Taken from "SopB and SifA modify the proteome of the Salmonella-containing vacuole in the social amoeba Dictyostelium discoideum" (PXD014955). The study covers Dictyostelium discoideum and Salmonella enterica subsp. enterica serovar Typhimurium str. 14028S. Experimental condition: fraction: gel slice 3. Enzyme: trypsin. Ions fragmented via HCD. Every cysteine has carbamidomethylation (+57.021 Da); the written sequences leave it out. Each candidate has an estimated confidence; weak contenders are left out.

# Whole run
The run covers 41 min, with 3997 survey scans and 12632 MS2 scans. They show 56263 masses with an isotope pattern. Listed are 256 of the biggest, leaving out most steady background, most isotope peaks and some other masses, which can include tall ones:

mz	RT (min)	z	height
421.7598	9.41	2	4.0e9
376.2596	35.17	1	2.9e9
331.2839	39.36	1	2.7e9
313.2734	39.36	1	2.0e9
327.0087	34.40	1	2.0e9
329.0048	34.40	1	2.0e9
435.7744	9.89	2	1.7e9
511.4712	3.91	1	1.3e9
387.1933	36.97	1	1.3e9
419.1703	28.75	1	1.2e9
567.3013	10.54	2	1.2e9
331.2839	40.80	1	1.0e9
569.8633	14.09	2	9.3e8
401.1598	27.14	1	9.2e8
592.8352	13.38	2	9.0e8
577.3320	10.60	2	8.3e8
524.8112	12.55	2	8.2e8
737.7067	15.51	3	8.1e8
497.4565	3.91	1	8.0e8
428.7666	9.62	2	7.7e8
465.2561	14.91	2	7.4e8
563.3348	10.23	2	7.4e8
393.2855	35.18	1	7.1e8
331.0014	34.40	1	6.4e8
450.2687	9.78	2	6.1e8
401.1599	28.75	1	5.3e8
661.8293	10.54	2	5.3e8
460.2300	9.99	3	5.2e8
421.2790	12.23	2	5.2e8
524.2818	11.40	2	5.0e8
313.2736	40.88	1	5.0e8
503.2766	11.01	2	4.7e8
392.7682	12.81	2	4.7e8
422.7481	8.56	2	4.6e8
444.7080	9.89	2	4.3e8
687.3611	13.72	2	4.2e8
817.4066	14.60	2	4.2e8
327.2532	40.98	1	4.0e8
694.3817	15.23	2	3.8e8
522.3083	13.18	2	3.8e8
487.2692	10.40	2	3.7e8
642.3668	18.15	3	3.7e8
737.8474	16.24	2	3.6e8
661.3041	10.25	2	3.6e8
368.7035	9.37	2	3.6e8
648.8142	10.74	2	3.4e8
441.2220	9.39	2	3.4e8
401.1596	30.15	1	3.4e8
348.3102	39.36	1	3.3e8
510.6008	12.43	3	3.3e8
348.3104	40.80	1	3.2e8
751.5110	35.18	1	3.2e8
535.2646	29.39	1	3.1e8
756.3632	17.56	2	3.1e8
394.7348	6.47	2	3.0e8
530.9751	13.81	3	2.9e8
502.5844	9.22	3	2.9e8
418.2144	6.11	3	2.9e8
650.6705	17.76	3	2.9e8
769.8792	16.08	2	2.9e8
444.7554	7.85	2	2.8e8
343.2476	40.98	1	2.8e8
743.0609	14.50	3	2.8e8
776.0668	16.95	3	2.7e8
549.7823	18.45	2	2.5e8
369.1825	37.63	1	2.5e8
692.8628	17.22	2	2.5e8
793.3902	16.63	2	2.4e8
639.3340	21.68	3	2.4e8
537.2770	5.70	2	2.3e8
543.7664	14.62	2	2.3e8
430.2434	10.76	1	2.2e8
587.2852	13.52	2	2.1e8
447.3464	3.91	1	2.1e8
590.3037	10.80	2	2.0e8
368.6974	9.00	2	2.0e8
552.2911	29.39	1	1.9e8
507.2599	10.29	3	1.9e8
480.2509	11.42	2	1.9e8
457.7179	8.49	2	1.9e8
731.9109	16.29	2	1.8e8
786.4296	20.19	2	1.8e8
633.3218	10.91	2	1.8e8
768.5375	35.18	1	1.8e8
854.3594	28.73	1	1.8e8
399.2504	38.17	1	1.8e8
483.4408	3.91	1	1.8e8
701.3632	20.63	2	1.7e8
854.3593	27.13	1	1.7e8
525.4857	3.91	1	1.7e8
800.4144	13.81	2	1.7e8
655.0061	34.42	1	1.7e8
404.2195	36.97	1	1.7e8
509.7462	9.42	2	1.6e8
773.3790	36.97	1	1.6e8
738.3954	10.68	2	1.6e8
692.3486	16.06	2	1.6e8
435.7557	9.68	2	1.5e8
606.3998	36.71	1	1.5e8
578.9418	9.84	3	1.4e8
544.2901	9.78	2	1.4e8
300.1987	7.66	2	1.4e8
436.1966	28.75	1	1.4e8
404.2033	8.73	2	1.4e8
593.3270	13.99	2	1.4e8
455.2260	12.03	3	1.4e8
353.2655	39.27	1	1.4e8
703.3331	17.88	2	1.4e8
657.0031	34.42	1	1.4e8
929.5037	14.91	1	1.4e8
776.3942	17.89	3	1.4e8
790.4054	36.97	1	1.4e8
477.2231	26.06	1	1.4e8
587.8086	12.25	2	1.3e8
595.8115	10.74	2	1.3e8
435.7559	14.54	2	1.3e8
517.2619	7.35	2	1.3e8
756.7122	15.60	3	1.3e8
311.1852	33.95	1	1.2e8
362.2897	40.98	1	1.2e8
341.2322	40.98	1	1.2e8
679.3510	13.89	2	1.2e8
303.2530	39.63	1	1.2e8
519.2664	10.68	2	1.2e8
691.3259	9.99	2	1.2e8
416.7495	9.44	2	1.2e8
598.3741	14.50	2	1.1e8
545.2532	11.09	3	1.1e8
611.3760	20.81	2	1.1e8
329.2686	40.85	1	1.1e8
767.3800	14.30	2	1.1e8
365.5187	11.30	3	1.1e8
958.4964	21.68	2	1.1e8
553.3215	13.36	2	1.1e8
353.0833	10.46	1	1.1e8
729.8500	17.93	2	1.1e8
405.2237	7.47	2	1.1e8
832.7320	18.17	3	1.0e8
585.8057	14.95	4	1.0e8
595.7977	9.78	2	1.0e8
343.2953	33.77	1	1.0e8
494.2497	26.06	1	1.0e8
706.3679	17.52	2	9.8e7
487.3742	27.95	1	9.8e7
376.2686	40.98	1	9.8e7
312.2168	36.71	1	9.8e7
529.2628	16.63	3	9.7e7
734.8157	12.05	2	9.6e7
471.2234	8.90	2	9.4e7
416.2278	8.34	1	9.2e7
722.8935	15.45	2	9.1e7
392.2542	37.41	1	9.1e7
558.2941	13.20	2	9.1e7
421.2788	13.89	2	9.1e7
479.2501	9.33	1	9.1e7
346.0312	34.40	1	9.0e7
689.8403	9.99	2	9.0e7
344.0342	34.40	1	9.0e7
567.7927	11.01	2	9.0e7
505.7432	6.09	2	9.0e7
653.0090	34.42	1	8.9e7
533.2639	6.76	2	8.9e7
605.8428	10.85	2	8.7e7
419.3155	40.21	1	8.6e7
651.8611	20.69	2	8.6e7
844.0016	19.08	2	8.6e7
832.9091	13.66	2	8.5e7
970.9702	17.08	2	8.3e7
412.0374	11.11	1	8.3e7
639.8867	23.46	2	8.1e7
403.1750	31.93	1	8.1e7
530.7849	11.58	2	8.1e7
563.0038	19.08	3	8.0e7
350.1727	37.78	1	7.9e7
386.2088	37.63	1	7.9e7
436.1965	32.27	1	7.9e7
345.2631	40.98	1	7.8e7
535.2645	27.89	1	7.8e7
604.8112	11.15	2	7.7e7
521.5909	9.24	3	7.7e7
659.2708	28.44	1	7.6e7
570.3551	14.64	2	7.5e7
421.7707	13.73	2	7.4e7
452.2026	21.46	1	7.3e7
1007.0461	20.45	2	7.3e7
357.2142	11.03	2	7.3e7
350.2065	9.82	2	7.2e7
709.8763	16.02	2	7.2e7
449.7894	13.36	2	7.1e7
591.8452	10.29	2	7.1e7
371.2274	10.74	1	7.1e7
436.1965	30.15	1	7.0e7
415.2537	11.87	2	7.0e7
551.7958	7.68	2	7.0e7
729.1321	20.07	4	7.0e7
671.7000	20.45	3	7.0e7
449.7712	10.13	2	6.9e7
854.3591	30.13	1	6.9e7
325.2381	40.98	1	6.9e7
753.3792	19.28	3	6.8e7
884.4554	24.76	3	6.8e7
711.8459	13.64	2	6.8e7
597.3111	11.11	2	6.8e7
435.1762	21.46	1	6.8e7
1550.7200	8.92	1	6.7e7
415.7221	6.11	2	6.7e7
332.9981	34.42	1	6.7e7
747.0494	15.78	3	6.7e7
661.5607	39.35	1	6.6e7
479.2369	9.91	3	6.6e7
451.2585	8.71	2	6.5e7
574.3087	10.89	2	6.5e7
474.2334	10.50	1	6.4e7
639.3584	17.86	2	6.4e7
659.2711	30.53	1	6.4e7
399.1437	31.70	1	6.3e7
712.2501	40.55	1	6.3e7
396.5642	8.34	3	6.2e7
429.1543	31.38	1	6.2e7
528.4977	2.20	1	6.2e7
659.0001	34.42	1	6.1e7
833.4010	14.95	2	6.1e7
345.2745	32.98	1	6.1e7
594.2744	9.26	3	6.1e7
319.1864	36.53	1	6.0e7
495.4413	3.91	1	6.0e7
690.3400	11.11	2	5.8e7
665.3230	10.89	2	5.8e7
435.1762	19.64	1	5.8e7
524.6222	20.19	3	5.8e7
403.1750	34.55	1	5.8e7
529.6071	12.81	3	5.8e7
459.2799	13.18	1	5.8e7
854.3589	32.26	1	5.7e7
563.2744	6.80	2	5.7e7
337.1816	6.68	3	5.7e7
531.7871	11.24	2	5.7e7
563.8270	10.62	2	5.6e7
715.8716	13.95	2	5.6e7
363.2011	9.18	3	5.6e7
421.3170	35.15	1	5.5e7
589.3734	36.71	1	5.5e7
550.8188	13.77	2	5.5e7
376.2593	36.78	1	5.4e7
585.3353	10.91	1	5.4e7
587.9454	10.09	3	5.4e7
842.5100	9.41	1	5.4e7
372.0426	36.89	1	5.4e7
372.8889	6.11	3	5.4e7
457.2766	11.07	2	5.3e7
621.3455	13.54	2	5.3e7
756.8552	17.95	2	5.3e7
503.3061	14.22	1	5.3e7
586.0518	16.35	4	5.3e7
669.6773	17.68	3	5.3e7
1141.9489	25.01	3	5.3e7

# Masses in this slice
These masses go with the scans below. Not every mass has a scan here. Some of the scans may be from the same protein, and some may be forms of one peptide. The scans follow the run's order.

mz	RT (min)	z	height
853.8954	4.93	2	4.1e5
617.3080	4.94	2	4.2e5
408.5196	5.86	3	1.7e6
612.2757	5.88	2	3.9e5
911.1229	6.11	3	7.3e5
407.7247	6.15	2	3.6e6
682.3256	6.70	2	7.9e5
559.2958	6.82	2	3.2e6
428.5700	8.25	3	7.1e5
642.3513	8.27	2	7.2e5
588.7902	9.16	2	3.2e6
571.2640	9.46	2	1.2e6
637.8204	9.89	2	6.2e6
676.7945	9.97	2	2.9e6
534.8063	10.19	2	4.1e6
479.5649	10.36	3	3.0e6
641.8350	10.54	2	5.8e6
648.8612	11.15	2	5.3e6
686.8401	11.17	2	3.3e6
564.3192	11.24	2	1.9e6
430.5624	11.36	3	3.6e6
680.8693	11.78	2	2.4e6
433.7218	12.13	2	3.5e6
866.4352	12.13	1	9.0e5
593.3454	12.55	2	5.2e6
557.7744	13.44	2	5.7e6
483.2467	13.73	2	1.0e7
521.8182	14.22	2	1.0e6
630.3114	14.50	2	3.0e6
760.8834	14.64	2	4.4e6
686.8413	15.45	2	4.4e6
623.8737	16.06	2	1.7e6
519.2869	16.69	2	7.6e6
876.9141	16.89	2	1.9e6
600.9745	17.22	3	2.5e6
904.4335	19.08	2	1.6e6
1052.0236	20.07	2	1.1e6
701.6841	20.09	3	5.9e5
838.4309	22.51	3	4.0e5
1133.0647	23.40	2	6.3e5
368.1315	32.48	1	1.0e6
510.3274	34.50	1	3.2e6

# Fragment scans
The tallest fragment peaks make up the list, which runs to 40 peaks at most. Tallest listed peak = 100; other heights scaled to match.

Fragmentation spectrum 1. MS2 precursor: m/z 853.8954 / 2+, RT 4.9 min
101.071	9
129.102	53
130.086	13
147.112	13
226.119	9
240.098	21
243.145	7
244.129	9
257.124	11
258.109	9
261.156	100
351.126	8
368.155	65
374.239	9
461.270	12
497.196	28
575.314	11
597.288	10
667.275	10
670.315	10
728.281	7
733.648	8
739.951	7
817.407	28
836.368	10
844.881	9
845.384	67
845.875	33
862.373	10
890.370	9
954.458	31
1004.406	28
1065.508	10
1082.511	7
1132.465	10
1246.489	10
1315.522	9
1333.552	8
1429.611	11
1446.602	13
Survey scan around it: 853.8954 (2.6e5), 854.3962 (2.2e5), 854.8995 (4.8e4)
Peak identities: 147.112 y1 +K; 261.156 y2 +N; 374.239 y3 +I; 461.270 y4 +S; 575.314 y5 +N; 817.407 y7 +NQ; 954.458 y8 +H; 670.315 y11++ +EQQ; 240.098 b2 +(pyro)-QQ; 368.155 b3 +Q; 497.196 b4 +E; 890.370 b7 +QQH; 1004.406 b8 +N; 1132.465 b9 +Q; 1333.552 b11 +NS; 667.275 b11++; 129.102 y1-H2O; 130.086 y1-NH3; 243.145 y2-H2O; 244.129 y2-NH3; 1065.508 y9-NH3; 597.288 y10-NH3++; 351.126 b3-NH3; 1315.522 b11-H2O; 1429.611 b12-NH3; 862.373 a7; 844.881 precursor-H2O++; 845.384 precursor-NH3++; 257.124 internal QQ; 258.109 internal QE; 101.071 imm Q
Sequence: (pyro)-QQQEQQHNQNSINK (prob. 99%)

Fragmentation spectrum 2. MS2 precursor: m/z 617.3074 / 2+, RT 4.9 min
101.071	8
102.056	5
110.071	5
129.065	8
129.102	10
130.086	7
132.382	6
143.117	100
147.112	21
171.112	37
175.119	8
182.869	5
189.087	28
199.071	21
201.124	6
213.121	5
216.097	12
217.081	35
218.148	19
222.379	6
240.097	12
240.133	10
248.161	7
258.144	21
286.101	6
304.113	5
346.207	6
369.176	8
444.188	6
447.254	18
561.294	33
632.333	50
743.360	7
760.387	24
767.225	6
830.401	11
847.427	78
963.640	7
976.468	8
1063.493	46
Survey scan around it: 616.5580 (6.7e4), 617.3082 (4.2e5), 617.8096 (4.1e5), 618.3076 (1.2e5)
Peak identities: 147.112 y1 +K; 218.148 y2 +A; 346.207 y3 +Q; 447.254 y4 +T; 561.294 y5 +N; 632.333 y6 +A; 760.387 y7 +Q; 847.427 y8 +S; 976.468 y9 +E; 1063.493 y10 +S; 171.112 b2 +GL; 258.144 b3 +S; 129.102 y1-H2O; 130.086 y1-NH3; 201.124 y2-NH3; 743.360 y7-NH3; 830.401 y8-NH3; 240.133 b3-H2O; 369.176 b4-H2O; 143.117 a2; 189.087 internal SE-CO; 199.071 internal SE-H2O; 216.097 internal SQ; 217.081 internal SE; 286.101 internal SES-H2O; 304.113 internal SES; 101.071 imm Q; 102.056 imm E
Sequence: GLSESQANTQAK (prob. 99%)

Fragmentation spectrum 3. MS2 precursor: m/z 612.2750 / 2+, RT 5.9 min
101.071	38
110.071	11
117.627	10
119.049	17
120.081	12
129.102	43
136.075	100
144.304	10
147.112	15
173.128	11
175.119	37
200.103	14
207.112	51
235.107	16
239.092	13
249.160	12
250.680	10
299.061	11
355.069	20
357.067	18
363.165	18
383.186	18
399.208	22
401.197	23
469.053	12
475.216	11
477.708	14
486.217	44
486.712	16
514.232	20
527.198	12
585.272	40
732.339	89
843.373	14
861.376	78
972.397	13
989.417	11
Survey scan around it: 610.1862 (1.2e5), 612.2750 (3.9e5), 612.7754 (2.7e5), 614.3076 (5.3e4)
Peak identities: 175.119 y1 +R; 399.208 y3 +SH; 514.232 y4 +D; 585.272 y5 +A; 732.339 y6 +F; 861.376 y7 +E; 235.107 b2 +YA; 363.165 b3 +Q; 843.373 y7-H2O; 486.217 y8-H2O++; 486.712 y8-NH3++; 207.112 a2; 200.103 internal AQ; 101.071 imm Q; 110.071 imm H; 120.081 imm F; 136.075 imm Y
Sequence: YAQEFADSHR (prob. 99%)

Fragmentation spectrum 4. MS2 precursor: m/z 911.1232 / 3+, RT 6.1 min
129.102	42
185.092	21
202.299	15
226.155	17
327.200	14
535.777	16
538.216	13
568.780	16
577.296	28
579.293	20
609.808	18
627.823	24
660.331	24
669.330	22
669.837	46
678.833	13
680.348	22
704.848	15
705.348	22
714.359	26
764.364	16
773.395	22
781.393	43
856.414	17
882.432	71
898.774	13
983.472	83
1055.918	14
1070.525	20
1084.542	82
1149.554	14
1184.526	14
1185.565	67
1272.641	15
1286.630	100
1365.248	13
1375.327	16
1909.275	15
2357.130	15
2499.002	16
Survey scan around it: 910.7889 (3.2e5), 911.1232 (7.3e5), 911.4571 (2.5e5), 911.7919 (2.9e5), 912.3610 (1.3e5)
Peak identities: 579.293 y5; 680.348 y6 +T; 781.393 y7 +T; 882.432 y8 +T; 983.472 y9 +T; 1084.542 y10 +T; 1185.565 y11 +T; 1286.630 y12 +T; 226.155 b2 +KP; 327.200 b3 +T; 535.777 b10++; 1272.641 b12 +TT; 773.395 b15++ +TAT; 129.102 y1-H2O; 764.364 y7-NH3; 577.296 b11-H2O++; 627.823 b12-H2O++; 678.833 b13-NH3++; 714.359 b14-NH3++
Sequence: KPTPTTTNQTTTTATTTTTTTTTTEK via the M+1 peak (prob. 90%)

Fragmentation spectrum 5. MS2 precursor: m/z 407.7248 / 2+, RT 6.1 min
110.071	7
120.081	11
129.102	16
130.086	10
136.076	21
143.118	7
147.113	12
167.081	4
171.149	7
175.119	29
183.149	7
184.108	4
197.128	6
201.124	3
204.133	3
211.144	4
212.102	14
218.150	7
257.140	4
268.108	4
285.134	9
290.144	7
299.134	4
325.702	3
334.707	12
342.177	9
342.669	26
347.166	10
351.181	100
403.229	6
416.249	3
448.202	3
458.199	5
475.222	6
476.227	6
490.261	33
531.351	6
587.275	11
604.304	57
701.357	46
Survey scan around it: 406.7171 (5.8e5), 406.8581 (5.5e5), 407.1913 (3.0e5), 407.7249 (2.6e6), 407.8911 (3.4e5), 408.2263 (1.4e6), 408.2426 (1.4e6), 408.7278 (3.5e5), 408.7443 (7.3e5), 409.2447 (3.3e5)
Peak identities: 175.119 y1 +R; 290.144 y2 +D; 403.229 y3 +I; 490.261 y4 +S; 604.304 y5 +N; 701.357 y6 +P; 351.181 y6++; 211.144 b2 +IP; 587.275 y5-NH3; 342.177 y6-H2O++; 342.669 y6-NH3++; 183.149 a2; 184.108 internal PN-CO; 201.124 internal SI; 212.102 internal PN; 299.134 internal PNS
Sequence: IPNSIDR (prob. 99%)

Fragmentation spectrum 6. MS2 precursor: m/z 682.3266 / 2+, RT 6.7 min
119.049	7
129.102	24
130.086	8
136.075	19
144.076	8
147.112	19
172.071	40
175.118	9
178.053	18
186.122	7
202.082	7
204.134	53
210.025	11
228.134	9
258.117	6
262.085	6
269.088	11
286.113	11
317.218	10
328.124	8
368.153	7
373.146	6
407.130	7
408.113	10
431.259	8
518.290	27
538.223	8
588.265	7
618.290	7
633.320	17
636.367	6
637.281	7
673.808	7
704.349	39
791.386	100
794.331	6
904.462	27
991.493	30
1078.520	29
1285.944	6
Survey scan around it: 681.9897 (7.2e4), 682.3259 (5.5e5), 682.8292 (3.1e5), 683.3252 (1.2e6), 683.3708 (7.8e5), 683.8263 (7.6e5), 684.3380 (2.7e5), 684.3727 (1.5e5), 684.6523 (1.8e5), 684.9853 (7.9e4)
Peak identities: 147.112 y1 +K; 204.134 y2 +G; 317.218 y3 +I; 431.259 y4 +N; 518.290 y5 +S; 633.320 y6 +D; 704.349 y7 +A; 791.386 y8 +S; 904.462 y9 +L; 991.493 y10 +S; 1078.520 y11 +S; 172.071 b2 +NG; 286.113 b3 +N; 373.146 b4 +S; 129.102 y1-H2O; 130.086 y1-NH3; 186.122 y2-H2O; 269.088 b3-NH3; 144.076 a2; 258.117 a3; 673.808 precursor-NH3++; 202.082 internal NS; 228.134 internal NI
Sequence: NGNSSLSADSNIGK (prob. 99%)

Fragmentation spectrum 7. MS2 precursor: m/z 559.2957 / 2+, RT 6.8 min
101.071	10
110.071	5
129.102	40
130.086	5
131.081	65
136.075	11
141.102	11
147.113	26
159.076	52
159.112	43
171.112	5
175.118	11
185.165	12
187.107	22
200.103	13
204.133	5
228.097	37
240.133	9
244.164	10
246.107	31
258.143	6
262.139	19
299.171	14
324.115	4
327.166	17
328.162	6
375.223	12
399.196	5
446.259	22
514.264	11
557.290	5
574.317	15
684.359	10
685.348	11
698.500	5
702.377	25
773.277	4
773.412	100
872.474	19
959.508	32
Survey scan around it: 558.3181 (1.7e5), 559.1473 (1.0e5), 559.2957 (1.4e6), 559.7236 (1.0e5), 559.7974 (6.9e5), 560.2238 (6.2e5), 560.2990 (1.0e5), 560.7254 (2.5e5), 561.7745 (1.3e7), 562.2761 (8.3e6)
Peak identities: 147.113 y1 +K; 262.139 y2 +D; 375.223 y3 +L; 446.259 y4 +A; 574.317 y5 +Q; 702.377 y6 +Q; 773.412 y7 +A; 872.474 y8 +V; 959.508 y9 +S; 159.076 b2 +SA; 246.107 b3 +S; 129.102 y1-H2O; 130.086 y1-NH3; 557.290 y5-NH3; 684.359 y6-H2O; 685.348 y6-NH3; 228.097 b3-H2O; 327.166 b4-H2O; 131.081 a2; 159.112 internal SV-CO; 171.112 internal VA; 187.107 internal SV; 200.103 internal AQ; 240.133 internal ASV-H2O; 258.143 internal ASV; 299.171 internal VAQ; 328.162 internal AQQ; 399.196 internal AQQA; 101.071 imm Q
Sequence: SASVAQQALDK (prob. 99%)

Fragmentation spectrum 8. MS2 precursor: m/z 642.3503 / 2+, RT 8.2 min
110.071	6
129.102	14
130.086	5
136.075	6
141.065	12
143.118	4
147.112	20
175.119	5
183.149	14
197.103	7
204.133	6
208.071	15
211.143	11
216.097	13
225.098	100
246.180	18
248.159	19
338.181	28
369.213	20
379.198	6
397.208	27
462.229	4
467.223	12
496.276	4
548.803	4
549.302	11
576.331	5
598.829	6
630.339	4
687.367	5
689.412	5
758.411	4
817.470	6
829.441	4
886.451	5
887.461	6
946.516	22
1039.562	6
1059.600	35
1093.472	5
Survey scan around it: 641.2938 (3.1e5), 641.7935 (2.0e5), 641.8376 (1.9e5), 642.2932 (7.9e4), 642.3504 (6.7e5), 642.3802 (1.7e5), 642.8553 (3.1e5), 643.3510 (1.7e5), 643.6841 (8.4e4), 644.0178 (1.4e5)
Peak identities: 147.112 y1 +K; 248.159 y2 +T; 576.331 y5 +NTL; 689.412 y6 +I; 817.470 y7 +Q; 946.516 y8 +E; 1059.600 y9 +L; 598.829 y10++ +H; 225.098 b2 +SH; 338.181 b3 +L; 467.223 b4 +E; 462.229 b8++; 129.102 y1-H2O; 130.086 y1-NH3; 197.103 a2; 216.097 internal NT; 110.071 imm H
Sequence: SHLEQINTLTK (prob. 99%)

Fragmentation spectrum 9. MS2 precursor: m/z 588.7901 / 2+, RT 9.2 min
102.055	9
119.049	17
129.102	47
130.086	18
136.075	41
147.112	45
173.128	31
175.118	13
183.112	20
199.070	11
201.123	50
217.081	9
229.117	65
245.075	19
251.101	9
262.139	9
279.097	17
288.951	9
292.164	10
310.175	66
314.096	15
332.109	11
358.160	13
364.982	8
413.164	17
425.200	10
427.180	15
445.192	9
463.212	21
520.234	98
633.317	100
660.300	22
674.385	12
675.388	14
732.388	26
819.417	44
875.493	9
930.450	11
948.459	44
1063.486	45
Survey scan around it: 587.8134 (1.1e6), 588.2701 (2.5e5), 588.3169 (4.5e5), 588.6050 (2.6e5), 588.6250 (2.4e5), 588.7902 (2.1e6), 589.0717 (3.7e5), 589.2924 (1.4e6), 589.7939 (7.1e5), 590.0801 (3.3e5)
Peak identities: 147.112 y1 +K; 262.139 y2 +D; 463.212 y5 +GGS; 520.234 y6 +G; 633.317 y7 +I; 732.388 y8 +V; 819.417 y9 +S; 948.459 y10 +E; 1063.486 y11 +D; 229.117 b2 +ID; 358.160 b3 +E; 445.192 b4 +S; 129.102 y1-H2O; 130.086 y1-NH3; 930.450 y10-H2O; 427.180 b4-H2O; 201.123 a2; 199.070 internal ES-H2O; 217.081 internal ES; 245.075 internal DE; 314.096 internal DES-H2O; 332.109 internal DES; 102.055 imm E
Sequence: IDESVIGGGSDK (prob. 99%)

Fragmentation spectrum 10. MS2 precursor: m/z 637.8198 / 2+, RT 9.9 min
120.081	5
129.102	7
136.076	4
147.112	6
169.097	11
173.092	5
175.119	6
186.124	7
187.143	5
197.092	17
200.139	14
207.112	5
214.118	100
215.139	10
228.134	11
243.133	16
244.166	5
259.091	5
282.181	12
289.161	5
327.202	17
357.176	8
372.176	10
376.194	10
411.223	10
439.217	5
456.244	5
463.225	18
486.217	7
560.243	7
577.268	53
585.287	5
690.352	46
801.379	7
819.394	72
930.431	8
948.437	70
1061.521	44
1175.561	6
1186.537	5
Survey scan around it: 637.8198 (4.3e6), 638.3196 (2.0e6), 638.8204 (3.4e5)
Peak identities: 175.119 y1 +R; 289.161 y3 +GG; 376.194 y4 +S; 463.225 y5 +S; 577.268 y6 +N; 690.352 y7 +I; 819.394 y8 +E; 948.437 y9 +E; 1061.521 y10 +L; 1175.561 y11 +N; 214.118 b2 +VN; 327.202 b3 +L; 456.244 b4 +E; 585.287 b5 +E; 560.243 y6-NH3; 801.379 y8-H2O; 930.431 y9-H2O; 197.092 b2-NH3; 439.217 b4-NH3; 186.124 a2; 200.139 internal NL-CO; 215.139 internal LE-CO; 228.134 internal NL; 243.133 internal LE; 259.091 internal EE; 357.176 internal NLE; 372.176 internal LEE; 486.217 internal NLEE
Sequence: VNLEEINSSGGR (prob. 99%)

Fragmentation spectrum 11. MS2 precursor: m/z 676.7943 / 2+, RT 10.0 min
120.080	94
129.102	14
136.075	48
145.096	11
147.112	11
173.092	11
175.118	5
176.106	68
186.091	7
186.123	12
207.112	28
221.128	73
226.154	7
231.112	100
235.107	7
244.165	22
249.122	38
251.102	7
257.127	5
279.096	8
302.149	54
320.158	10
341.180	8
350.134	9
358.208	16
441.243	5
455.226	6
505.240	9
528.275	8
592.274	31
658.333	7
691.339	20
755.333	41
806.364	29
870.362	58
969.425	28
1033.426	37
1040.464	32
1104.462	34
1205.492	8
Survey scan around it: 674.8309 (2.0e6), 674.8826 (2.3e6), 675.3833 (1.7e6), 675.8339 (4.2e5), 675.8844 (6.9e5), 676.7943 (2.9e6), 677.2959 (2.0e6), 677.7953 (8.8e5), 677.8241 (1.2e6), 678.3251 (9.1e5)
Peak identities: 147.112 y1 +K; 244.165 y2 +P; 358.208 y3 +N; 505.240 y4 +M(ox); 592.274 y5 +S; 755.333 y6 +Y; 870.362 y7 +D; 1033.426 y8 +Y; 1104.462 y9 +A; 249.122 b2 +FT; 320.158 b3 +A; 129.102 y1-H2O; 226.154 y2-H2O; 341.180 y3-NH3; 441.243 y4-CH4SO; 528.275 y5-CH4SO; 691.339 y6-CH4SO; 806.364 y7-CH4SO; 969.425 y8-CH4SO; 1040.464 y9-CH4SO; 231.112 b2-H2O; 302.149 b3-H2O; 221.128 a2; 145.096 internal TA-CO; 173.092 internal TA; 207.112 internal AY-CO; 235.107 internal AY; 251.102 internal YS; 279.096 internal YD; 350.134 internal AYD; 120.080 imm F; 136.075 imm Y
Sequence: FTAYDYSM(ox)NPK (prob. 99%)

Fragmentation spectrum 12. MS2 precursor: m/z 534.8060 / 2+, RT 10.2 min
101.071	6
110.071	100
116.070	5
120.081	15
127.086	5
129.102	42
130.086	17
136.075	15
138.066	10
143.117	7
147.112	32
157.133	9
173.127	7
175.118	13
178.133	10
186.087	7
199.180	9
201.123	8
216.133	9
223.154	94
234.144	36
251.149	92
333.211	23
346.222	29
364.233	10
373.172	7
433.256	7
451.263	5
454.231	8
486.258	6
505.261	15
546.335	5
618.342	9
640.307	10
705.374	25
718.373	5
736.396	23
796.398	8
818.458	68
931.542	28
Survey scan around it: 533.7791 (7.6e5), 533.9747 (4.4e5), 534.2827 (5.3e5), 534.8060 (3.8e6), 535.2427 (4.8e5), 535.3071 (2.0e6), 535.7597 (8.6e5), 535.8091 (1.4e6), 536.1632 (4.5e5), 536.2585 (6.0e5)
Peak identities: 147.112 y1 +K; 234.144 y2 +S; 333.211 y3 +V; 505.261 y5 +GD; 618.342 y6 +I; 705.374 y7 +S; 818.458 y8 +L; 931.542 y9 +L; 251.149 b2 +HL; 364.233 b3 +L; 451.263 b4 +S; 736.396 b7 +IGD; 129.102 y1-H2O; 130.086 y1-NH3; 216.133 y2-H2O; 346.222 b3-H2O; 433.256 b4-H2O; 546.335 b5-H2O; 223.154 a2; 173.127 internal LS-CO; 201.123 internal LS; 373.172 internal SIGD; 110.071 imm H
Sequence: HLLSIGDVSK (prob. 99%)

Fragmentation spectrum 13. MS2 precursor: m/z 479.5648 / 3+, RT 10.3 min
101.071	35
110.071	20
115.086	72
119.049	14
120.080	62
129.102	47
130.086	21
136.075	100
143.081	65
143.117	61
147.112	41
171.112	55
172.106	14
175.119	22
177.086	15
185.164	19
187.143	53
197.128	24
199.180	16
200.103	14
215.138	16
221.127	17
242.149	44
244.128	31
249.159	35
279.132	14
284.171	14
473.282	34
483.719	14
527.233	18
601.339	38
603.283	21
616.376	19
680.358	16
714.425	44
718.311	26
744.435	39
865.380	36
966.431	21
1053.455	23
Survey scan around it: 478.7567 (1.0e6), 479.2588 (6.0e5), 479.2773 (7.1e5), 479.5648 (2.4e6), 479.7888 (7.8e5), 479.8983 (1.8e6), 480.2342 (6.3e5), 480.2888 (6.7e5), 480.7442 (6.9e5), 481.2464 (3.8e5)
Peak identities: none made
Sequence: not identified

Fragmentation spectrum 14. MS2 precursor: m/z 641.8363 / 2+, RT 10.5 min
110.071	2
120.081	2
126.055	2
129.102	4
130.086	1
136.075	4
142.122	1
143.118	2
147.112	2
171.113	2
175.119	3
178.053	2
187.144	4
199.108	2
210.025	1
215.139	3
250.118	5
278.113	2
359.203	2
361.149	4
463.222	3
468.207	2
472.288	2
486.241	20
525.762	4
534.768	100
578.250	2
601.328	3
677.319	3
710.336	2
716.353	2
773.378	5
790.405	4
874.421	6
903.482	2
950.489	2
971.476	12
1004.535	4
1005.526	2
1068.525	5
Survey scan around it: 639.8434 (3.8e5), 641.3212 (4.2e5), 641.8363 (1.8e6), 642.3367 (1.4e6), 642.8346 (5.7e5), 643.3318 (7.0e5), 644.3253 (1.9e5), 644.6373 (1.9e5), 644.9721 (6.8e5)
Peak identities: 175.119 y1 +R; 359.203 y3 +PS; 472.288 y4 +L; 601.328 y5 +E; 716.353 y6 +D; 773.378 y7 +G; 874.421 y8 +T; 971.476 y9 +P; 486.241 y9++; 1068.525 y10 +P; 534.768 y10++; 215.139 b2 +LT; 525.762 y10-H2O++; 187.144 a2; 171.113 internal TP-CO; 199.108 internal TP; 468.207 internal PPTGD
Sequence: LTPPTGDELPSR (prob. 99%)

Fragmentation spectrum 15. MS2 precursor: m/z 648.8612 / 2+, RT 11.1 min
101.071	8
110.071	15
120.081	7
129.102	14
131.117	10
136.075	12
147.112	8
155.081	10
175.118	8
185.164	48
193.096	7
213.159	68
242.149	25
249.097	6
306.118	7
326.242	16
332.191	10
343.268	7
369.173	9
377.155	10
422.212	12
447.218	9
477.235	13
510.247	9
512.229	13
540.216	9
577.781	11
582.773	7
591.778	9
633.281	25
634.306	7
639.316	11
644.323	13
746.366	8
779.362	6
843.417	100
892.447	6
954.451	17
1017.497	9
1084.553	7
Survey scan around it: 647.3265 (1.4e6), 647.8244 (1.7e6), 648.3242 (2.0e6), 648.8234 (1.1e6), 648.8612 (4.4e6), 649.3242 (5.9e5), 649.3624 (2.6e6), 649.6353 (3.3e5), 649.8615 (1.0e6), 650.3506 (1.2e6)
Peak identities: 147.112 y1 +K; 332.191 y3 +QG; 447.218 y4 +D; 633.281 y6 +GE; 746.366 y7 +I; 843.417 y8 +P; 422.212 y8++; 1084.553 y10 +LQ; 213.159 b2 +VL; 326.242 b3 +L; 129.102 y1-H2O; 954.451 y9-NH3; 477.235 y9-H2O++; 185.164 a2; 242.149 internal LQ; 101.071 imm Q
Sequence: VLLQPIGEDQGK (prob. 99%)

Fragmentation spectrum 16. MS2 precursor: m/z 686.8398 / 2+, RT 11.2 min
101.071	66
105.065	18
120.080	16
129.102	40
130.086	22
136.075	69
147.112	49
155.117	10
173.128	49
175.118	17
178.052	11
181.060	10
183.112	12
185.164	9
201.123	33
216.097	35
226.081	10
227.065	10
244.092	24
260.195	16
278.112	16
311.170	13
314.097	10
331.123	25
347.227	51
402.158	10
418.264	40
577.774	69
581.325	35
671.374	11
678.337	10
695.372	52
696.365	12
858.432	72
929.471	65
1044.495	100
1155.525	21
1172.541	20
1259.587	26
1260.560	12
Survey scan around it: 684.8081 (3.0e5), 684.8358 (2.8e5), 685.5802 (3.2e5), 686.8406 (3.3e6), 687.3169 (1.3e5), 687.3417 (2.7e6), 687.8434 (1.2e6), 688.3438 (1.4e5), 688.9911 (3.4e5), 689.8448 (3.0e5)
Peak identities: 147.112 y1 +K; 260.195 y2 +L; 347.227 y3 +S; 418.264 y4 +A; 581.325 y5 +Y; 695.372 y6 +N; 858.432 y7 +Y; 929.471 y8 +A; 1044.495 y9 +D; 1172.541 y10 +Q; 1259.587 y11 +S; 201.123 b2 +LS; 129.102 y1-H2O; 130.086 y1-NH3; 1155.525 y10-NH3; 577.774 y10-H2O++; 183.112 b2-H2O; 311.170 b3-H2O; 173.128 a2; 216.097 internal SQ; 244.092 internal QD; 278.112 internal YN; 331.123 internal SQD; 402.158 internal SQDA; 101.071 imm Q; 136.075 imm Y
Sequence: LSQDAYNYASLK (prob. 99%)

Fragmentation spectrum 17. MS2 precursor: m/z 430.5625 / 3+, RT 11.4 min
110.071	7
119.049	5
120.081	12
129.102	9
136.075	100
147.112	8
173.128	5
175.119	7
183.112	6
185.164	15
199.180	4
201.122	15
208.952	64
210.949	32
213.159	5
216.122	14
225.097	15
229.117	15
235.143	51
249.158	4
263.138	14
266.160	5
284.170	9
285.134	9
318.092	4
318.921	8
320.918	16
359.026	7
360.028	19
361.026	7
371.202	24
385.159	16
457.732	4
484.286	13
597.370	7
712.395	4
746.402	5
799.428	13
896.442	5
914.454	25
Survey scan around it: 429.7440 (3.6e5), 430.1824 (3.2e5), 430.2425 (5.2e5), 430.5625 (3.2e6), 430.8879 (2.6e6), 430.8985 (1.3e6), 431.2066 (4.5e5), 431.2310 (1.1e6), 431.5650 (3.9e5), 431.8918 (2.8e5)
Peak identities: 147.112 y1 +K; 284.170 y2 +H; 371.202 y3 +S; 484.286 y4 +I; 597.370 y5 +L; 712.395 y6 +D; 799.428 y7 +S; 914.454 y8 +D; 457.732 y8++; 263.138 b2 +YV; 129.102 y1-H2O; 266.160 y2-H2O; 896.442 y8-H2O; 235.143 a2; 173.128 internal IS-CO; 183.112 internal IS-H2O; 185.164 internal VI-CO; 201.122 internal IS; 213.159 internal VI; 225.097 internal SH; 229.117 internal ID; 318.092 internal DSD; 110.071 imm H; 136.075 imm Y
Sequence: YVIDSDLISHK (prob. 99%)

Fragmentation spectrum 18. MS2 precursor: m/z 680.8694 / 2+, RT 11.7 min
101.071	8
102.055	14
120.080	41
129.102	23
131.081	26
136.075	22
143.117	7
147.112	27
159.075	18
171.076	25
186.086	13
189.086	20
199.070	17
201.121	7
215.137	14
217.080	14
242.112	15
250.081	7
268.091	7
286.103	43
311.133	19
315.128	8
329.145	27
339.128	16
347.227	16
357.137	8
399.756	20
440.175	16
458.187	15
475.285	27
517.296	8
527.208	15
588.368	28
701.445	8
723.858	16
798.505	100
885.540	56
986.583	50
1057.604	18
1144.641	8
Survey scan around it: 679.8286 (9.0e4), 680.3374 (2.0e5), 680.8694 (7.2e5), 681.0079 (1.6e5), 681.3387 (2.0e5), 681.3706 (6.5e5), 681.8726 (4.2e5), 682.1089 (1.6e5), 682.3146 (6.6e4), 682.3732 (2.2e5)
Peak identities: 147.112 y1 +K; 347.227 y3 +SL; 475.285 y4 +Q; 588.368 y5 +I; 701.445 y6 +I; 798.505 y7 +P; 399.756 y7++; 885.540 y8 +S; 986.583 y9 +T; 1144.641 y11 +SA; 217.080 b2 +ES; 129.102 y1-H2O; 199.070 b2-H2O; 286.103 b3-H2O; 357.137 b4-H2O; 458.187 b5-H2O; 102.055 a1; 189.086 a2; 131.081 internal SA-CO; 159.075 internal SA; 201.121 internal SL; 101.071 imm Q
Sequence: ESSATSPIIQSLK (prob. 99%)

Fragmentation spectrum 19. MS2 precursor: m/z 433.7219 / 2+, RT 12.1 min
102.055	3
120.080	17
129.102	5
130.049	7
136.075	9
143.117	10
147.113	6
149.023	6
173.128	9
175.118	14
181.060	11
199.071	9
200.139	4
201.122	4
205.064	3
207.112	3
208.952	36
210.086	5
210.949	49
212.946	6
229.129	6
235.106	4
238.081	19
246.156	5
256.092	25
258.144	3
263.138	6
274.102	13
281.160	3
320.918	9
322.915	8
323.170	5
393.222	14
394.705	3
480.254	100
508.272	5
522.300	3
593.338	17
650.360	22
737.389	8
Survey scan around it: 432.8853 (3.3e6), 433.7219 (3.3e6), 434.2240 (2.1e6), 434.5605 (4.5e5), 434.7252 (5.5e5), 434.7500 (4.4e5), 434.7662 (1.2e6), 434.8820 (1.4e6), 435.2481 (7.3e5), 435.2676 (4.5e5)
Peak identities: 175.118 y1 +R; 246.156 y2 +A; 393.222 y3 +F; 480.254 y4 +S; 593.338 y5 +I; 650.360 y6 +G; 737.389 y7 +S; 130.049 b1 +(ac)-S; 274.102 b3 +SG; 229.129 y2-NH3; 199.071 b2-H2O; 256.092 b3-H2O; 102.055 a1; 173.128 internal IS-CO; 201.122 internal IS; 207.112 internal SF-CO; 235.106 internal SF; 258.144 internal SGI; 120.080 imm F
Sequence: (ac)-SSGISFAR (prob. 99%)

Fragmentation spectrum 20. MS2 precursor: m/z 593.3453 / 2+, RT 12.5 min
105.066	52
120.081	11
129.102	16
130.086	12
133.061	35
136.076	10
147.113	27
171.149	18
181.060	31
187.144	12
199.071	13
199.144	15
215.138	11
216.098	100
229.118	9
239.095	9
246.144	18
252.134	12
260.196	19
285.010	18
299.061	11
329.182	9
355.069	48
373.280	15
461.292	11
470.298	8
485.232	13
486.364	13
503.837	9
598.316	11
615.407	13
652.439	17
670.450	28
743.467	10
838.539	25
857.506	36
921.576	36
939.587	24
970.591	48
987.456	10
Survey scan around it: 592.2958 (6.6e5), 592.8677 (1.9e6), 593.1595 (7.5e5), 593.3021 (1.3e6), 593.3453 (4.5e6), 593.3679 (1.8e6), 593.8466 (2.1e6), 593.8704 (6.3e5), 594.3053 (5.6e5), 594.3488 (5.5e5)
Peak identities: 147.113 y1 +K; 260.196 y2 +L; 373.280 y3 +L; 486.364 y4 +L; 615.407 y5 +E; 743.467 y6 +Q; 857.506 y7 +N; 970.591 y8 +L; 216.098 b2 +SQ; 329.182 b3 +L; 129.102 y1-H2O; 130.086 y1-NH3; 199.071 b2-NH3; 485.232 internal LNQE
Sequence: SQLNQELLLK (prob. 99%)

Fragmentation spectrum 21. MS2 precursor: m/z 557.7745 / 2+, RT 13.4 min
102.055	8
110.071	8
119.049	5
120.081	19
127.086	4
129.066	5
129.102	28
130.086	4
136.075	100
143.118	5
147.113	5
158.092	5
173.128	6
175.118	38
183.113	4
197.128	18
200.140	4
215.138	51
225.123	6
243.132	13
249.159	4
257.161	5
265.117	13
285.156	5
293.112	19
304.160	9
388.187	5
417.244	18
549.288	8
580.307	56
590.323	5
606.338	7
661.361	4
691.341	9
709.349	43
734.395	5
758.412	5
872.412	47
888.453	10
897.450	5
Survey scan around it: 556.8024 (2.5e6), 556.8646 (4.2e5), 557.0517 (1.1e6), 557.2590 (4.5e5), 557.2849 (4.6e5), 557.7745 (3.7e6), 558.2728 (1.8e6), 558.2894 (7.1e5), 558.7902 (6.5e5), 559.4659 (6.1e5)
Peak identities: 175.118 y1 +R; 304.160 y2 +E; 417.244 y3 +L; 580.307 y4 +Y; 709.349 y5 +E; 872.412 y6 +Y; 243.132 b2 +EL; 158.092 y1-NH3; 691.341 y5-H2O; 225.123 b2-H2O; 388.187 b3-H2O; 102.055 a1; 215.138 a2; 265.117 internal YE-CO; 293.112 internal YE; 136.075 imm Y
Sequence: ELYEYLER (prob. 99%)

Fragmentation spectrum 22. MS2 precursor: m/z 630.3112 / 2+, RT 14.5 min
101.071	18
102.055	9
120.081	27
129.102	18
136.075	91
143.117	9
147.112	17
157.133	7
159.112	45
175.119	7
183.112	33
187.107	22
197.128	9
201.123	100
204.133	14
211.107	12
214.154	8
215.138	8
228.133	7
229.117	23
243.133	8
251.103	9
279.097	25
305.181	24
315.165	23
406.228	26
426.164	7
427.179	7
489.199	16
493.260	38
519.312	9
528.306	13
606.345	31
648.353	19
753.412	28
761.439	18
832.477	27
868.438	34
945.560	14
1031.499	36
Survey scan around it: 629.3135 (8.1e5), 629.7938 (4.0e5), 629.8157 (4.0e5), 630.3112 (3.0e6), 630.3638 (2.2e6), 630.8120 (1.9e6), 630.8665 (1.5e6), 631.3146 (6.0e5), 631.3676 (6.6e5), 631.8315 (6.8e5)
Peak identities: 147.112 y1 +K; 305.181 y3 +SA; 406.228 y4 +T; 493.260 y5 +S; 606.345 y6 +L; 753.412 y7 +F; 868.438 y8 +D; 1031.499 y9 +Y; 229.117 b2 +EV; 129.102 y1-H2O; 211.107 b2-H2O; 489.199 b4-H2O; 102.055 a1; 201.123 a2; 251.103 internal YD-CO; 279.097 internal YD; 426.164 internal YDF; 120.081 imm F; 136.075 imm Y
Sequence: EVYDFLSTSAK (prob. 99%)

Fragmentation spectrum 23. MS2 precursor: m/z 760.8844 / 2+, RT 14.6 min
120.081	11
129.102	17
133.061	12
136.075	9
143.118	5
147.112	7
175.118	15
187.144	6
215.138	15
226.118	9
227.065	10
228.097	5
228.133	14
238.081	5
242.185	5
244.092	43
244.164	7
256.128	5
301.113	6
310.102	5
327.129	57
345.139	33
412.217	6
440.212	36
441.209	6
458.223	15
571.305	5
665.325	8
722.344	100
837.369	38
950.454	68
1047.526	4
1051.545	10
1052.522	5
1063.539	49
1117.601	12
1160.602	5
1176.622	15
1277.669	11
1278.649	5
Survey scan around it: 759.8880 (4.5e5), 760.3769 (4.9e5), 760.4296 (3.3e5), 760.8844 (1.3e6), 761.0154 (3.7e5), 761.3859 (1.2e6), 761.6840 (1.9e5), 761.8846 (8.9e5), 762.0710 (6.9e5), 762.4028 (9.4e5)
Peak identities: 175.118 y1 +R; 665.325 y5; 722.344 y6 +G; 837.369 y7 +D; 950.454 y8 +L; 1063.539 y9 +I; 1176.622 y10 +L; 1277.669 y11 +T; 244.092 b2 +DQ; 345.139 b3 +T; 458.223 b4 +L; 571.305 b5 +I; 227.065 b2-NH3; 327.129 b3-H2O; 440.212 b4-H2O; 187.144 internal TL-CO; 215.138 internal TL; 256.128 internal GPT; 136.075 imm Y
Sequence: DQTLILDGPTYER (prob. 99%)

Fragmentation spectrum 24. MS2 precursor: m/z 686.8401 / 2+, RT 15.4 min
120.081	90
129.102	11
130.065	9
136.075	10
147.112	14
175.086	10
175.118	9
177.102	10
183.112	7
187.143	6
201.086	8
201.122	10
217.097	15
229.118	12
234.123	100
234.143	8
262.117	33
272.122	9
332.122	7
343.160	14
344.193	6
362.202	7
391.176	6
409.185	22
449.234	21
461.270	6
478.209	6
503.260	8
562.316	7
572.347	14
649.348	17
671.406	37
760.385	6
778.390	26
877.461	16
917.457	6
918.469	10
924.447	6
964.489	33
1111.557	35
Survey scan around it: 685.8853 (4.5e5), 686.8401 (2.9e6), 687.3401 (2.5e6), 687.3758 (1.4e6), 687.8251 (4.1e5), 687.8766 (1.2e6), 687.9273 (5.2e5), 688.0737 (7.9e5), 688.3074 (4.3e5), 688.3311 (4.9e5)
Peak identities: 147.112 y1 +K; 234.143 y2 +S; 362.202 y3 +Q; 449.234 y4 +S; 562.316 y5 +L; 649.348 y6 +S; 778.390 y7 +E; 877.461 y8 +V; 964.489 y9 +S; 1111.557 y10 +F; 262.117 b2 +NF; 409.185 b3 +F; 924.447 b8; 129.102 y1-H2O; 344.193 y3-H2O; 760.385 y7-H2O; 391.176 b3-H2O; 478.209 b4-H2O; 234.123 a2; 183.112 internal SL-H2O; 201.122 internal SL; 229.118 internal VE; 120.081 imm F
Sequence: NFFSVESLSQSK (prob. 99%)

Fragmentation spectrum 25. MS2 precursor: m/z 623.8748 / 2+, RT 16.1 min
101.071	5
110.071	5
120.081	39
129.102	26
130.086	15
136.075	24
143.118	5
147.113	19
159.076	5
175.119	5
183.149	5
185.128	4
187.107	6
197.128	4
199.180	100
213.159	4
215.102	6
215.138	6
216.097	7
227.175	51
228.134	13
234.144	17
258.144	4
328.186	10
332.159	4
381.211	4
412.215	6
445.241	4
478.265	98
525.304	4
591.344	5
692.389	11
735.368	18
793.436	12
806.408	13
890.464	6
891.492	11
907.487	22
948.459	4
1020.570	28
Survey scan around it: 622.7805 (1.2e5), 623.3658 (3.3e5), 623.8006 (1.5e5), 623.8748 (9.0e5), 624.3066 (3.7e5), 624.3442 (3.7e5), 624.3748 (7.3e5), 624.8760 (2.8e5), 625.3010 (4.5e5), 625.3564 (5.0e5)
Peak identities: 147.113 y1 +K; 234.144 y2 +S; 381.211 y3 +F; 478.265 y4 +P; 591.344 y5 +I; 692.389 y6 +T; 793.436 y7 +T; 907.487 y8 +N; 1020.570 y9 +I; 227.175 b2 +II; 129.102 y1-H2O; 130.086 y1-NH3; 890.464 y8-NH3; 445.241 y8-H2O++; 199.180 a2; 197.128 internal TI-H2O; 215.138 internal TI; 216.097 internal NT; 228.134 internal IN; 332.159 internal PFS; 120.081 imm F
Sequence: IIINTTIPFSK (prob. 99%)

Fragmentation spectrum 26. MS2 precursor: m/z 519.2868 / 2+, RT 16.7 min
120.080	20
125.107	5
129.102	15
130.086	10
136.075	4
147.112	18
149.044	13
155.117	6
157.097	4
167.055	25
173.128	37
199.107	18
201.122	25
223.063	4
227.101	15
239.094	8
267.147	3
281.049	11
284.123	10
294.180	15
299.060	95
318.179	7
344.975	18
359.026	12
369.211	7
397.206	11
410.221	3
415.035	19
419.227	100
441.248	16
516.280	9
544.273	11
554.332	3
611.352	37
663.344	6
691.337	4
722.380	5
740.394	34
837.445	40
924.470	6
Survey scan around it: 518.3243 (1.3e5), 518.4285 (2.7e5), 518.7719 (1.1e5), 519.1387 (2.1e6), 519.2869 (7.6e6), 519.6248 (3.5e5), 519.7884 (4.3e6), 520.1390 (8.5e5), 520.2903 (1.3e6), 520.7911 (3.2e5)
Peak identities: 147.112 y1 +K; 294.180 y2 +F; 441.248 y3 +F; 554.332 y4 +L; 611.352 y5 +G; 740.394 y6 +E; 837.445 y7 +P; 419.227 y7++; 924.470 y8 +S; 201.122 b2 +LS; 129.102 y1-H2O; 130.086 y1-NH3; 722.380 y6-H2O; 410.221 y7-H2O++; 173.128 a2; 199.107 internal PE-CO; 227.101 internal PE; 284.123 internal PEG; 318.179 internal GLF; 397.206 internal PEGL; 544.273 internal PEGLF; 691.337 internal PEGLFF; 120.080 imm F
Sequence: LSPEGLFFK (prob. 99%)

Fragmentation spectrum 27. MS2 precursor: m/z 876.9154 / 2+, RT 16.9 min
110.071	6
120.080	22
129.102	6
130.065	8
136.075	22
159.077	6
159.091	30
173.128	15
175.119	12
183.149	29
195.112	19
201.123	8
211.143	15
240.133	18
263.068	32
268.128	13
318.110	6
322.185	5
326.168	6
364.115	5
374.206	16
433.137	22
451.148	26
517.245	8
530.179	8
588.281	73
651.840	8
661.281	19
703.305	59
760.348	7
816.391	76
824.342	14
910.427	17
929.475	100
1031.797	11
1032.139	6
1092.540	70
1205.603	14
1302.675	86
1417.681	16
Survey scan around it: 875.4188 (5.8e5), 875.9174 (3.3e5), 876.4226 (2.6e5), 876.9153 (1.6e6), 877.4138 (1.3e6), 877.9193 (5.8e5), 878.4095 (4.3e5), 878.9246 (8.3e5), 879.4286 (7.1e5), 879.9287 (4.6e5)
Peak identities: 175.119 y1 +R; 517.245 y4 +NNN; 588.281 y5 +A; 703.305 y6 +D; 816.391 y7 +L; 929.475 y8 +L; 1092.540 y9 +Y; 1302.675 y11 +PL; 651.840 y11++; 1417.681 y12 +D; 451.148 b4; 661.281 b6 +PL; 824.342 b7 +Y; 318.110 b3-H2O; 433.137 b4-H2O; 760.348 b7-CH4SO; 183.149 internal PL-CO; 211.143 internal PL; 263.068 internal M(ox)D; 326.168 internal DPL; 364.115 internal TM(ox)D; 374.206 internal PLY; 136.075 imm Y
Sequence: STM(ox)DPLYLLDANNNR (prob. 99%)

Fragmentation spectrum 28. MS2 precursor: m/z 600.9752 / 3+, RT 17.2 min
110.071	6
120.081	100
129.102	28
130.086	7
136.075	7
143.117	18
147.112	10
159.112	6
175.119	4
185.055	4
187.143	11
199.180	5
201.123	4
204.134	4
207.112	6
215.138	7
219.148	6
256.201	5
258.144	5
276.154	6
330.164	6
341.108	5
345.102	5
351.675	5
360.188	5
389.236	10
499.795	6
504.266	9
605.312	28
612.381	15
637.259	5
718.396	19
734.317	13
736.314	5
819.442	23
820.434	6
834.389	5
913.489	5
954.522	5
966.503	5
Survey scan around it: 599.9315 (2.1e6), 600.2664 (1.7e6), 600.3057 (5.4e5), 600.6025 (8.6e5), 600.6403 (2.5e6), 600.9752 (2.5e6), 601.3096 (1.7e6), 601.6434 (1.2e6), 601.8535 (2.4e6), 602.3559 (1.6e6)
Peak identities: 147.112 y1 +K; 276.154 y2 +E; 389.236 y3 +L; 504.266 y4 +D; 605.312 y5 +T; 718.396 y6 +L; 819.442 y7 +T; 966.503 y8 +F; 834.389 b7; 129.102 y1-H2O; 130.086 y1-NH3; 258.144 y2-H2O; 187.143 internal TL-CO; 215.138 internal TL; 330.164 internal LTD; 120.081 imm F
Sequence: LKENDFSFTLTDLEK via the M+1 peak (prob. 99%)

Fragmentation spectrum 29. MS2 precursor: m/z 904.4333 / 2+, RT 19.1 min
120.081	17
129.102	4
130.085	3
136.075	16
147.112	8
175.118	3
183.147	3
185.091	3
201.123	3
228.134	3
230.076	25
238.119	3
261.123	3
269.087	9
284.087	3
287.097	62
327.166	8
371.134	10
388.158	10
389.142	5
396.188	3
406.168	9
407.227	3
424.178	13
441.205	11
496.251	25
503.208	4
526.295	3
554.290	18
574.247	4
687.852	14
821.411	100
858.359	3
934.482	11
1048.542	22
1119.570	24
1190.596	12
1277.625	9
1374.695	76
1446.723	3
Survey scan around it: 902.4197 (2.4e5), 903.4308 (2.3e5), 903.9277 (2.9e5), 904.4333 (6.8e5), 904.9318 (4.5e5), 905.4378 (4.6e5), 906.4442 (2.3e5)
Peak identities: 175.118 y1 +R; 496.251 y4 +SFS; 821.411 y7 +PLD; 934.482 y8 +I; 1048.542 y9 +N; 1119.570 y10 +A; 1190.596 y11 +A; 1277.625 y12 +S; 1374.695 y13 +P; 687.852 y13++; 230.076 b2 +DN; 287.097 b3 +G; 269.087 b3-H2O; 185.091 internal PS; 228.134 internal NI; 327.166 internal PSAA; 441.205 internal PSAAN; 554.290 internal PSAANI; 120.081 imm F
Sequence: DNGFPSAANIPLDSFSR (prob. 99%)

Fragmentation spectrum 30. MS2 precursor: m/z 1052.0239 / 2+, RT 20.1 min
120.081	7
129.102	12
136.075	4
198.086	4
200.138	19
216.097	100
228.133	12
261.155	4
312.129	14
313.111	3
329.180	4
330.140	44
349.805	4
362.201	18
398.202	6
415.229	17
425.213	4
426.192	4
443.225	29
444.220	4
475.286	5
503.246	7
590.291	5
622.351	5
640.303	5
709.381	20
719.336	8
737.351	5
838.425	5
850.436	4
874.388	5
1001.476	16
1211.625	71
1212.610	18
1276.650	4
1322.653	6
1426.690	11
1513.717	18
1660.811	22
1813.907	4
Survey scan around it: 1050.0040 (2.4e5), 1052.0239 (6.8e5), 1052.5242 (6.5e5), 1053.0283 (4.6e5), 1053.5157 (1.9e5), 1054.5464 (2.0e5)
Peak identities: 261.155 y2 +NK; 362.201 y3 +T; 475.286 y4 +I; 622.351 y5 +F; 709.381 y6 +S; 838.425 y7 +E; 1211.625 y10 +PLY; 1660.811 y14; 216.097 b2 +NT; 330.140 b3 +N; 443.225 b4 +I; 590.291 b5 +F; 129.102 y1-H2O; 1322.653 y11-NH3; 198.086 b2-H2O; 312.129 b3-H2O; 313.111 b3-NH3; 425.213 b4-H2O; 426.192 b4-NH3; 415.229 a4; 200.138 internal NI-CO; 228.133 internal NI; 329.180 internal TNI; 503.246 internal PLYE; 737.351 internal PLYESF; 120.081 imm F; 136.075 imm Y
Sequence: NTNIFSSQPLYESFITNK (prob. 99%)

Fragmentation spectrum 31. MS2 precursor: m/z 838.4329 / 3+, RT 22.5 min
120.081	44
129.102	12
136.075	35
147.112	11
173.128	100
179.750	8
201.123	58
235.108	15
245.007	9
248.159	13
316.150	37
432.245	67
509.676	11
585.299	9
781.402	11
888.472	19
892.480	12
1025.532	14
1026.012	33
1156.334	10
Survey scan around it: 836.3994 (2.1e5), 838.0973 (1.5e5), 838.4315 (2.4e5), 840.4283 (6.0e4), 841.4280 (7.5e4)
Peak identities: 147.112 y1 +K; 248.159 y2 +T; 432.245 y4 +PS; 888.472 y9; 1025.532 y19++; 201.123 b2 +SL; 316.150 b3 +D; 129.102 y1-H2O; 173.128 a2; 120.081 imm F
Sequence: SLDFGPELIEHCLLSAGLQPSTK via the M+1 peak (prob. 90%)

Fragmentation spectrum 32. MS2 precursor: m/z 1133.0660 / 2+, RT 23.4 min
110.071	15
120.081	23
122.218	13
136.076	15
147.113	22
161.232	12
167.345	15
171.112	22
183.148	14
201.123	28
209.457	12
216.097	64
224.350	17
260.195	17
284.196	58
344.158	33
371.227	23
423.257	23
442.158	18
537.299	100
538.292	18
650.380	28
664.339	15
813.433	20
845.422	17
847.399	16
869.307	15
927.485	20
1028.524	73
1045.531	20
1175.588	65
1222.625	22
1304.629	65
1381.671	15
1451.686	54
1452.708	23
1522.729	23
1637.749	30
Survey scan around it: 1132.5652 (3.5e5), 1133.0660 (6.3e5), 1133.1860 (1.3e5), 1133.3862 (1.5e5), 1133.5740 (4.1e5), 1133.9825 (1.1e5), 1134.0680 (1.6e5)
Peak identities: 147.113 y1 +K; 260.195 y2 +L; 423.257 y3 +Y; 537.299 y4 +N; 650.380 y5 +I; 813.433 y6 +Y; 927.485 y7 +N; 1028.524 y8 +T; 1175.588 y9 +F; 1304.629 y10 +E; 1522.729 y12 +AF; 1637.749 y13 +D; 171.112 b2 +GL; 284.196 b3 +I; 371.227 b4 +S; 1451.686 b13; 201.123 internal IS; 216.097 internal SQ; 120.081 imm F; 136.076 imm Y
Sequence: GLISQQDAFEFTNYINYLK via the M+1 peak (prob. 99%)

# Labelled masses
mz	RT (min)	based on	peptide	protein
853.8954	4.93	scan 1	(pyro)-QQQEQQHNQNSINK	Uncharacterized protein (Q54F09)
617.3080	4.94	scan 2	GLSESQANTQAK	Uncharacterized protein (Q54F09)
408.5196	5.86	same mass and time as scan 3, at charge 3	YAQEFADSHR	Uncharacterized protein (Q54F09)
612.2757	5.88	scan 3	YAQEFADSHR	Uncharacterized protein (Q54F09)
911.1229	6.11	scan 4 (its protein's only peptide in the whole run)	KPTPTTTNQTTTTATTTTTTTTTTEK via the M+1 peak	DUF814 family protein (Q54HA7) (rests on one peptide)
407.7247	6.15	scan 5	IPNSIDR	Uncharacterized protein (Q54F09)
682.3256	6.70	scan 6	NGNSSLSADSNIGK	Uncharacterized protein (Q54F09)
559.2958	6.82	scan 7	SASVAQQALDK	aco2
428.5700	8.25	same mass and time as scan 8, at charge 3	SHLEQINTLTK	Uncharacterized protein (Q54F09)
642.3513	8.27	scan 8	SHLEQINTLTK	Uncharacterized protein (Q54F09)
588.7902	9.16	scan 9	IDESVIGGGSDK	Uncharacterized protein (Q54F09)
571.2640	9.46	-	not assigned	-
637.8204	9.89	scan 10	VNLEEINSSGGR	Uncharacterized protein (Q54F09)
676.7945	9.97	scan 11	FTAYDYSM(ox)NPK	Uncharacterized protein (Q54F09)
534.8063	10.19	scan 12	HLLSIGDVSK	Uncharacterized protein (Q54F09)
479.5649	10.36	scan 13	not assigned	-
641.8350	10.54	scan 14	LTPPTGDELPSR	aco2
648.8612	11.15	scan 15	VLLQPIGEDQGK	Uncharacterized protein (Q54F09)
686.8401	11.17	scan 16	LSQDAYNYASLK	Uncharacterized protein (Q54F09)
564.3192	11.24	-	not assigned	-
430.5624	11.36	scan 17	YVIDSDLISHK	Uncharacterized protein (Q54F09)
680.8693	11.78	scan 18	ESSATSPIIQSLK	Uncharacterized protein (Q54F09)
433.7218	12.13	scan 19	(ac)-SSGISFAR	Uncharacterized protein (Q54F09)
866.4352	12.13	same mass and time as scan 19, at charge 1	(ac)-SSGISFAR	Uncharacterized protein (Q54F09)
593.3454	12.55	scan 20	SQLNQELLLK	Uncharacterized protein (Q54F09)
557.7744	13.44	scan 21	ELYEYLER	Uncharacterized protein (Q54F09)
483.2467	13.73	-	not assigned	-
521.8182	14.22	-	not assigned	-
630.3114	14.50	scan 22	EVYDFLSTSAK	aco2
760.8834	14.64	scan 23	DQTLILDGPTYER	Uncharacterized protein (Q54F09)
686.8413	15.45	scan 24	NFFSVESLSQSK	Uncharacterized protein (Q54F09)
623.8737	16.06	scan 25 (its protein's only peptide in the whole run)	IIINTTIPFSK	rpl22 (or a close relative) (rests on one peptide)
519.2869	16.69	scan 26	LSPEGLFFK	Uncharacterized protein (Q54F09)
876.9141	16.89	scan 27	STM(ox)DPLYLLDANNNR	Uncharacterized protein (Q54F09)
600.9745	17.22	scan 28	LKENDFSFTLTDLEK via the M+1 peak	Uncharacterized protein (Q54F09)
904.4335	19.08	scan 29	DNGFPSAANIPLDSFSR	Uncharacterized protein (Q54F09)
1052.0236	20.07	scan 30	NTNIFSSQPLYESFITNK	Uncharacterized protein (Q54F09)
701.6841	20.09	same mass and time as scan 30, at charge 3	NTNIFSSQPLYESFITNK	Uncharacterized protein (Q54F09)
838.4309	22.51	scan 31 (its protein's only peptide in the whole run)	SLDFGPELIEHCLLSAGLQPSTK via the M+1 peak	DUF814 family protein (Q54HA7) (rests on one peptide)
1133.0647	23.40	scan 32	GLISQQDAFEFTNYINYLK via the M+1 peak	Uncharacterized protein (Q54F09)
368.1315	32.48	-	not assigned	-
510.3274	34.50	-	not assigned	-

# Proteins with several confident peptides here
- Scans 1, 2, 3, 5, 6, 8, 9, 10, 11, 12, 15, 16, 17, 18, 19, 20, 21, 23, 24, 26, 27, 28, 29, 30 and 32: 25 peptides of Uncharacterized protein (DDB_G0291175, Q54F09). These scans cover residues 2-9, 55-64, 74-85, 92-103, 136-146, 206-240, 327-348, 359-370, 382-398, 410-427, 436-461, 573-590, 640-654, 725-761, 831-841, 883-914 and 945-953 of its 1033 residues.
- Scans 4 and 31: 2 peptides of DUF814 family protein (DDB_G0289583, Q54HA7). These scans cover residues 190-212 and 982-1007 of its 1268 residues.
- Scans 7, 14 and 22: 3 peptides of Probable aconitate hydratase, mitochondrial (aco2, Q54XS2). These scans cover residues 136-146, 383-393 and 511-522 of its 771 residues.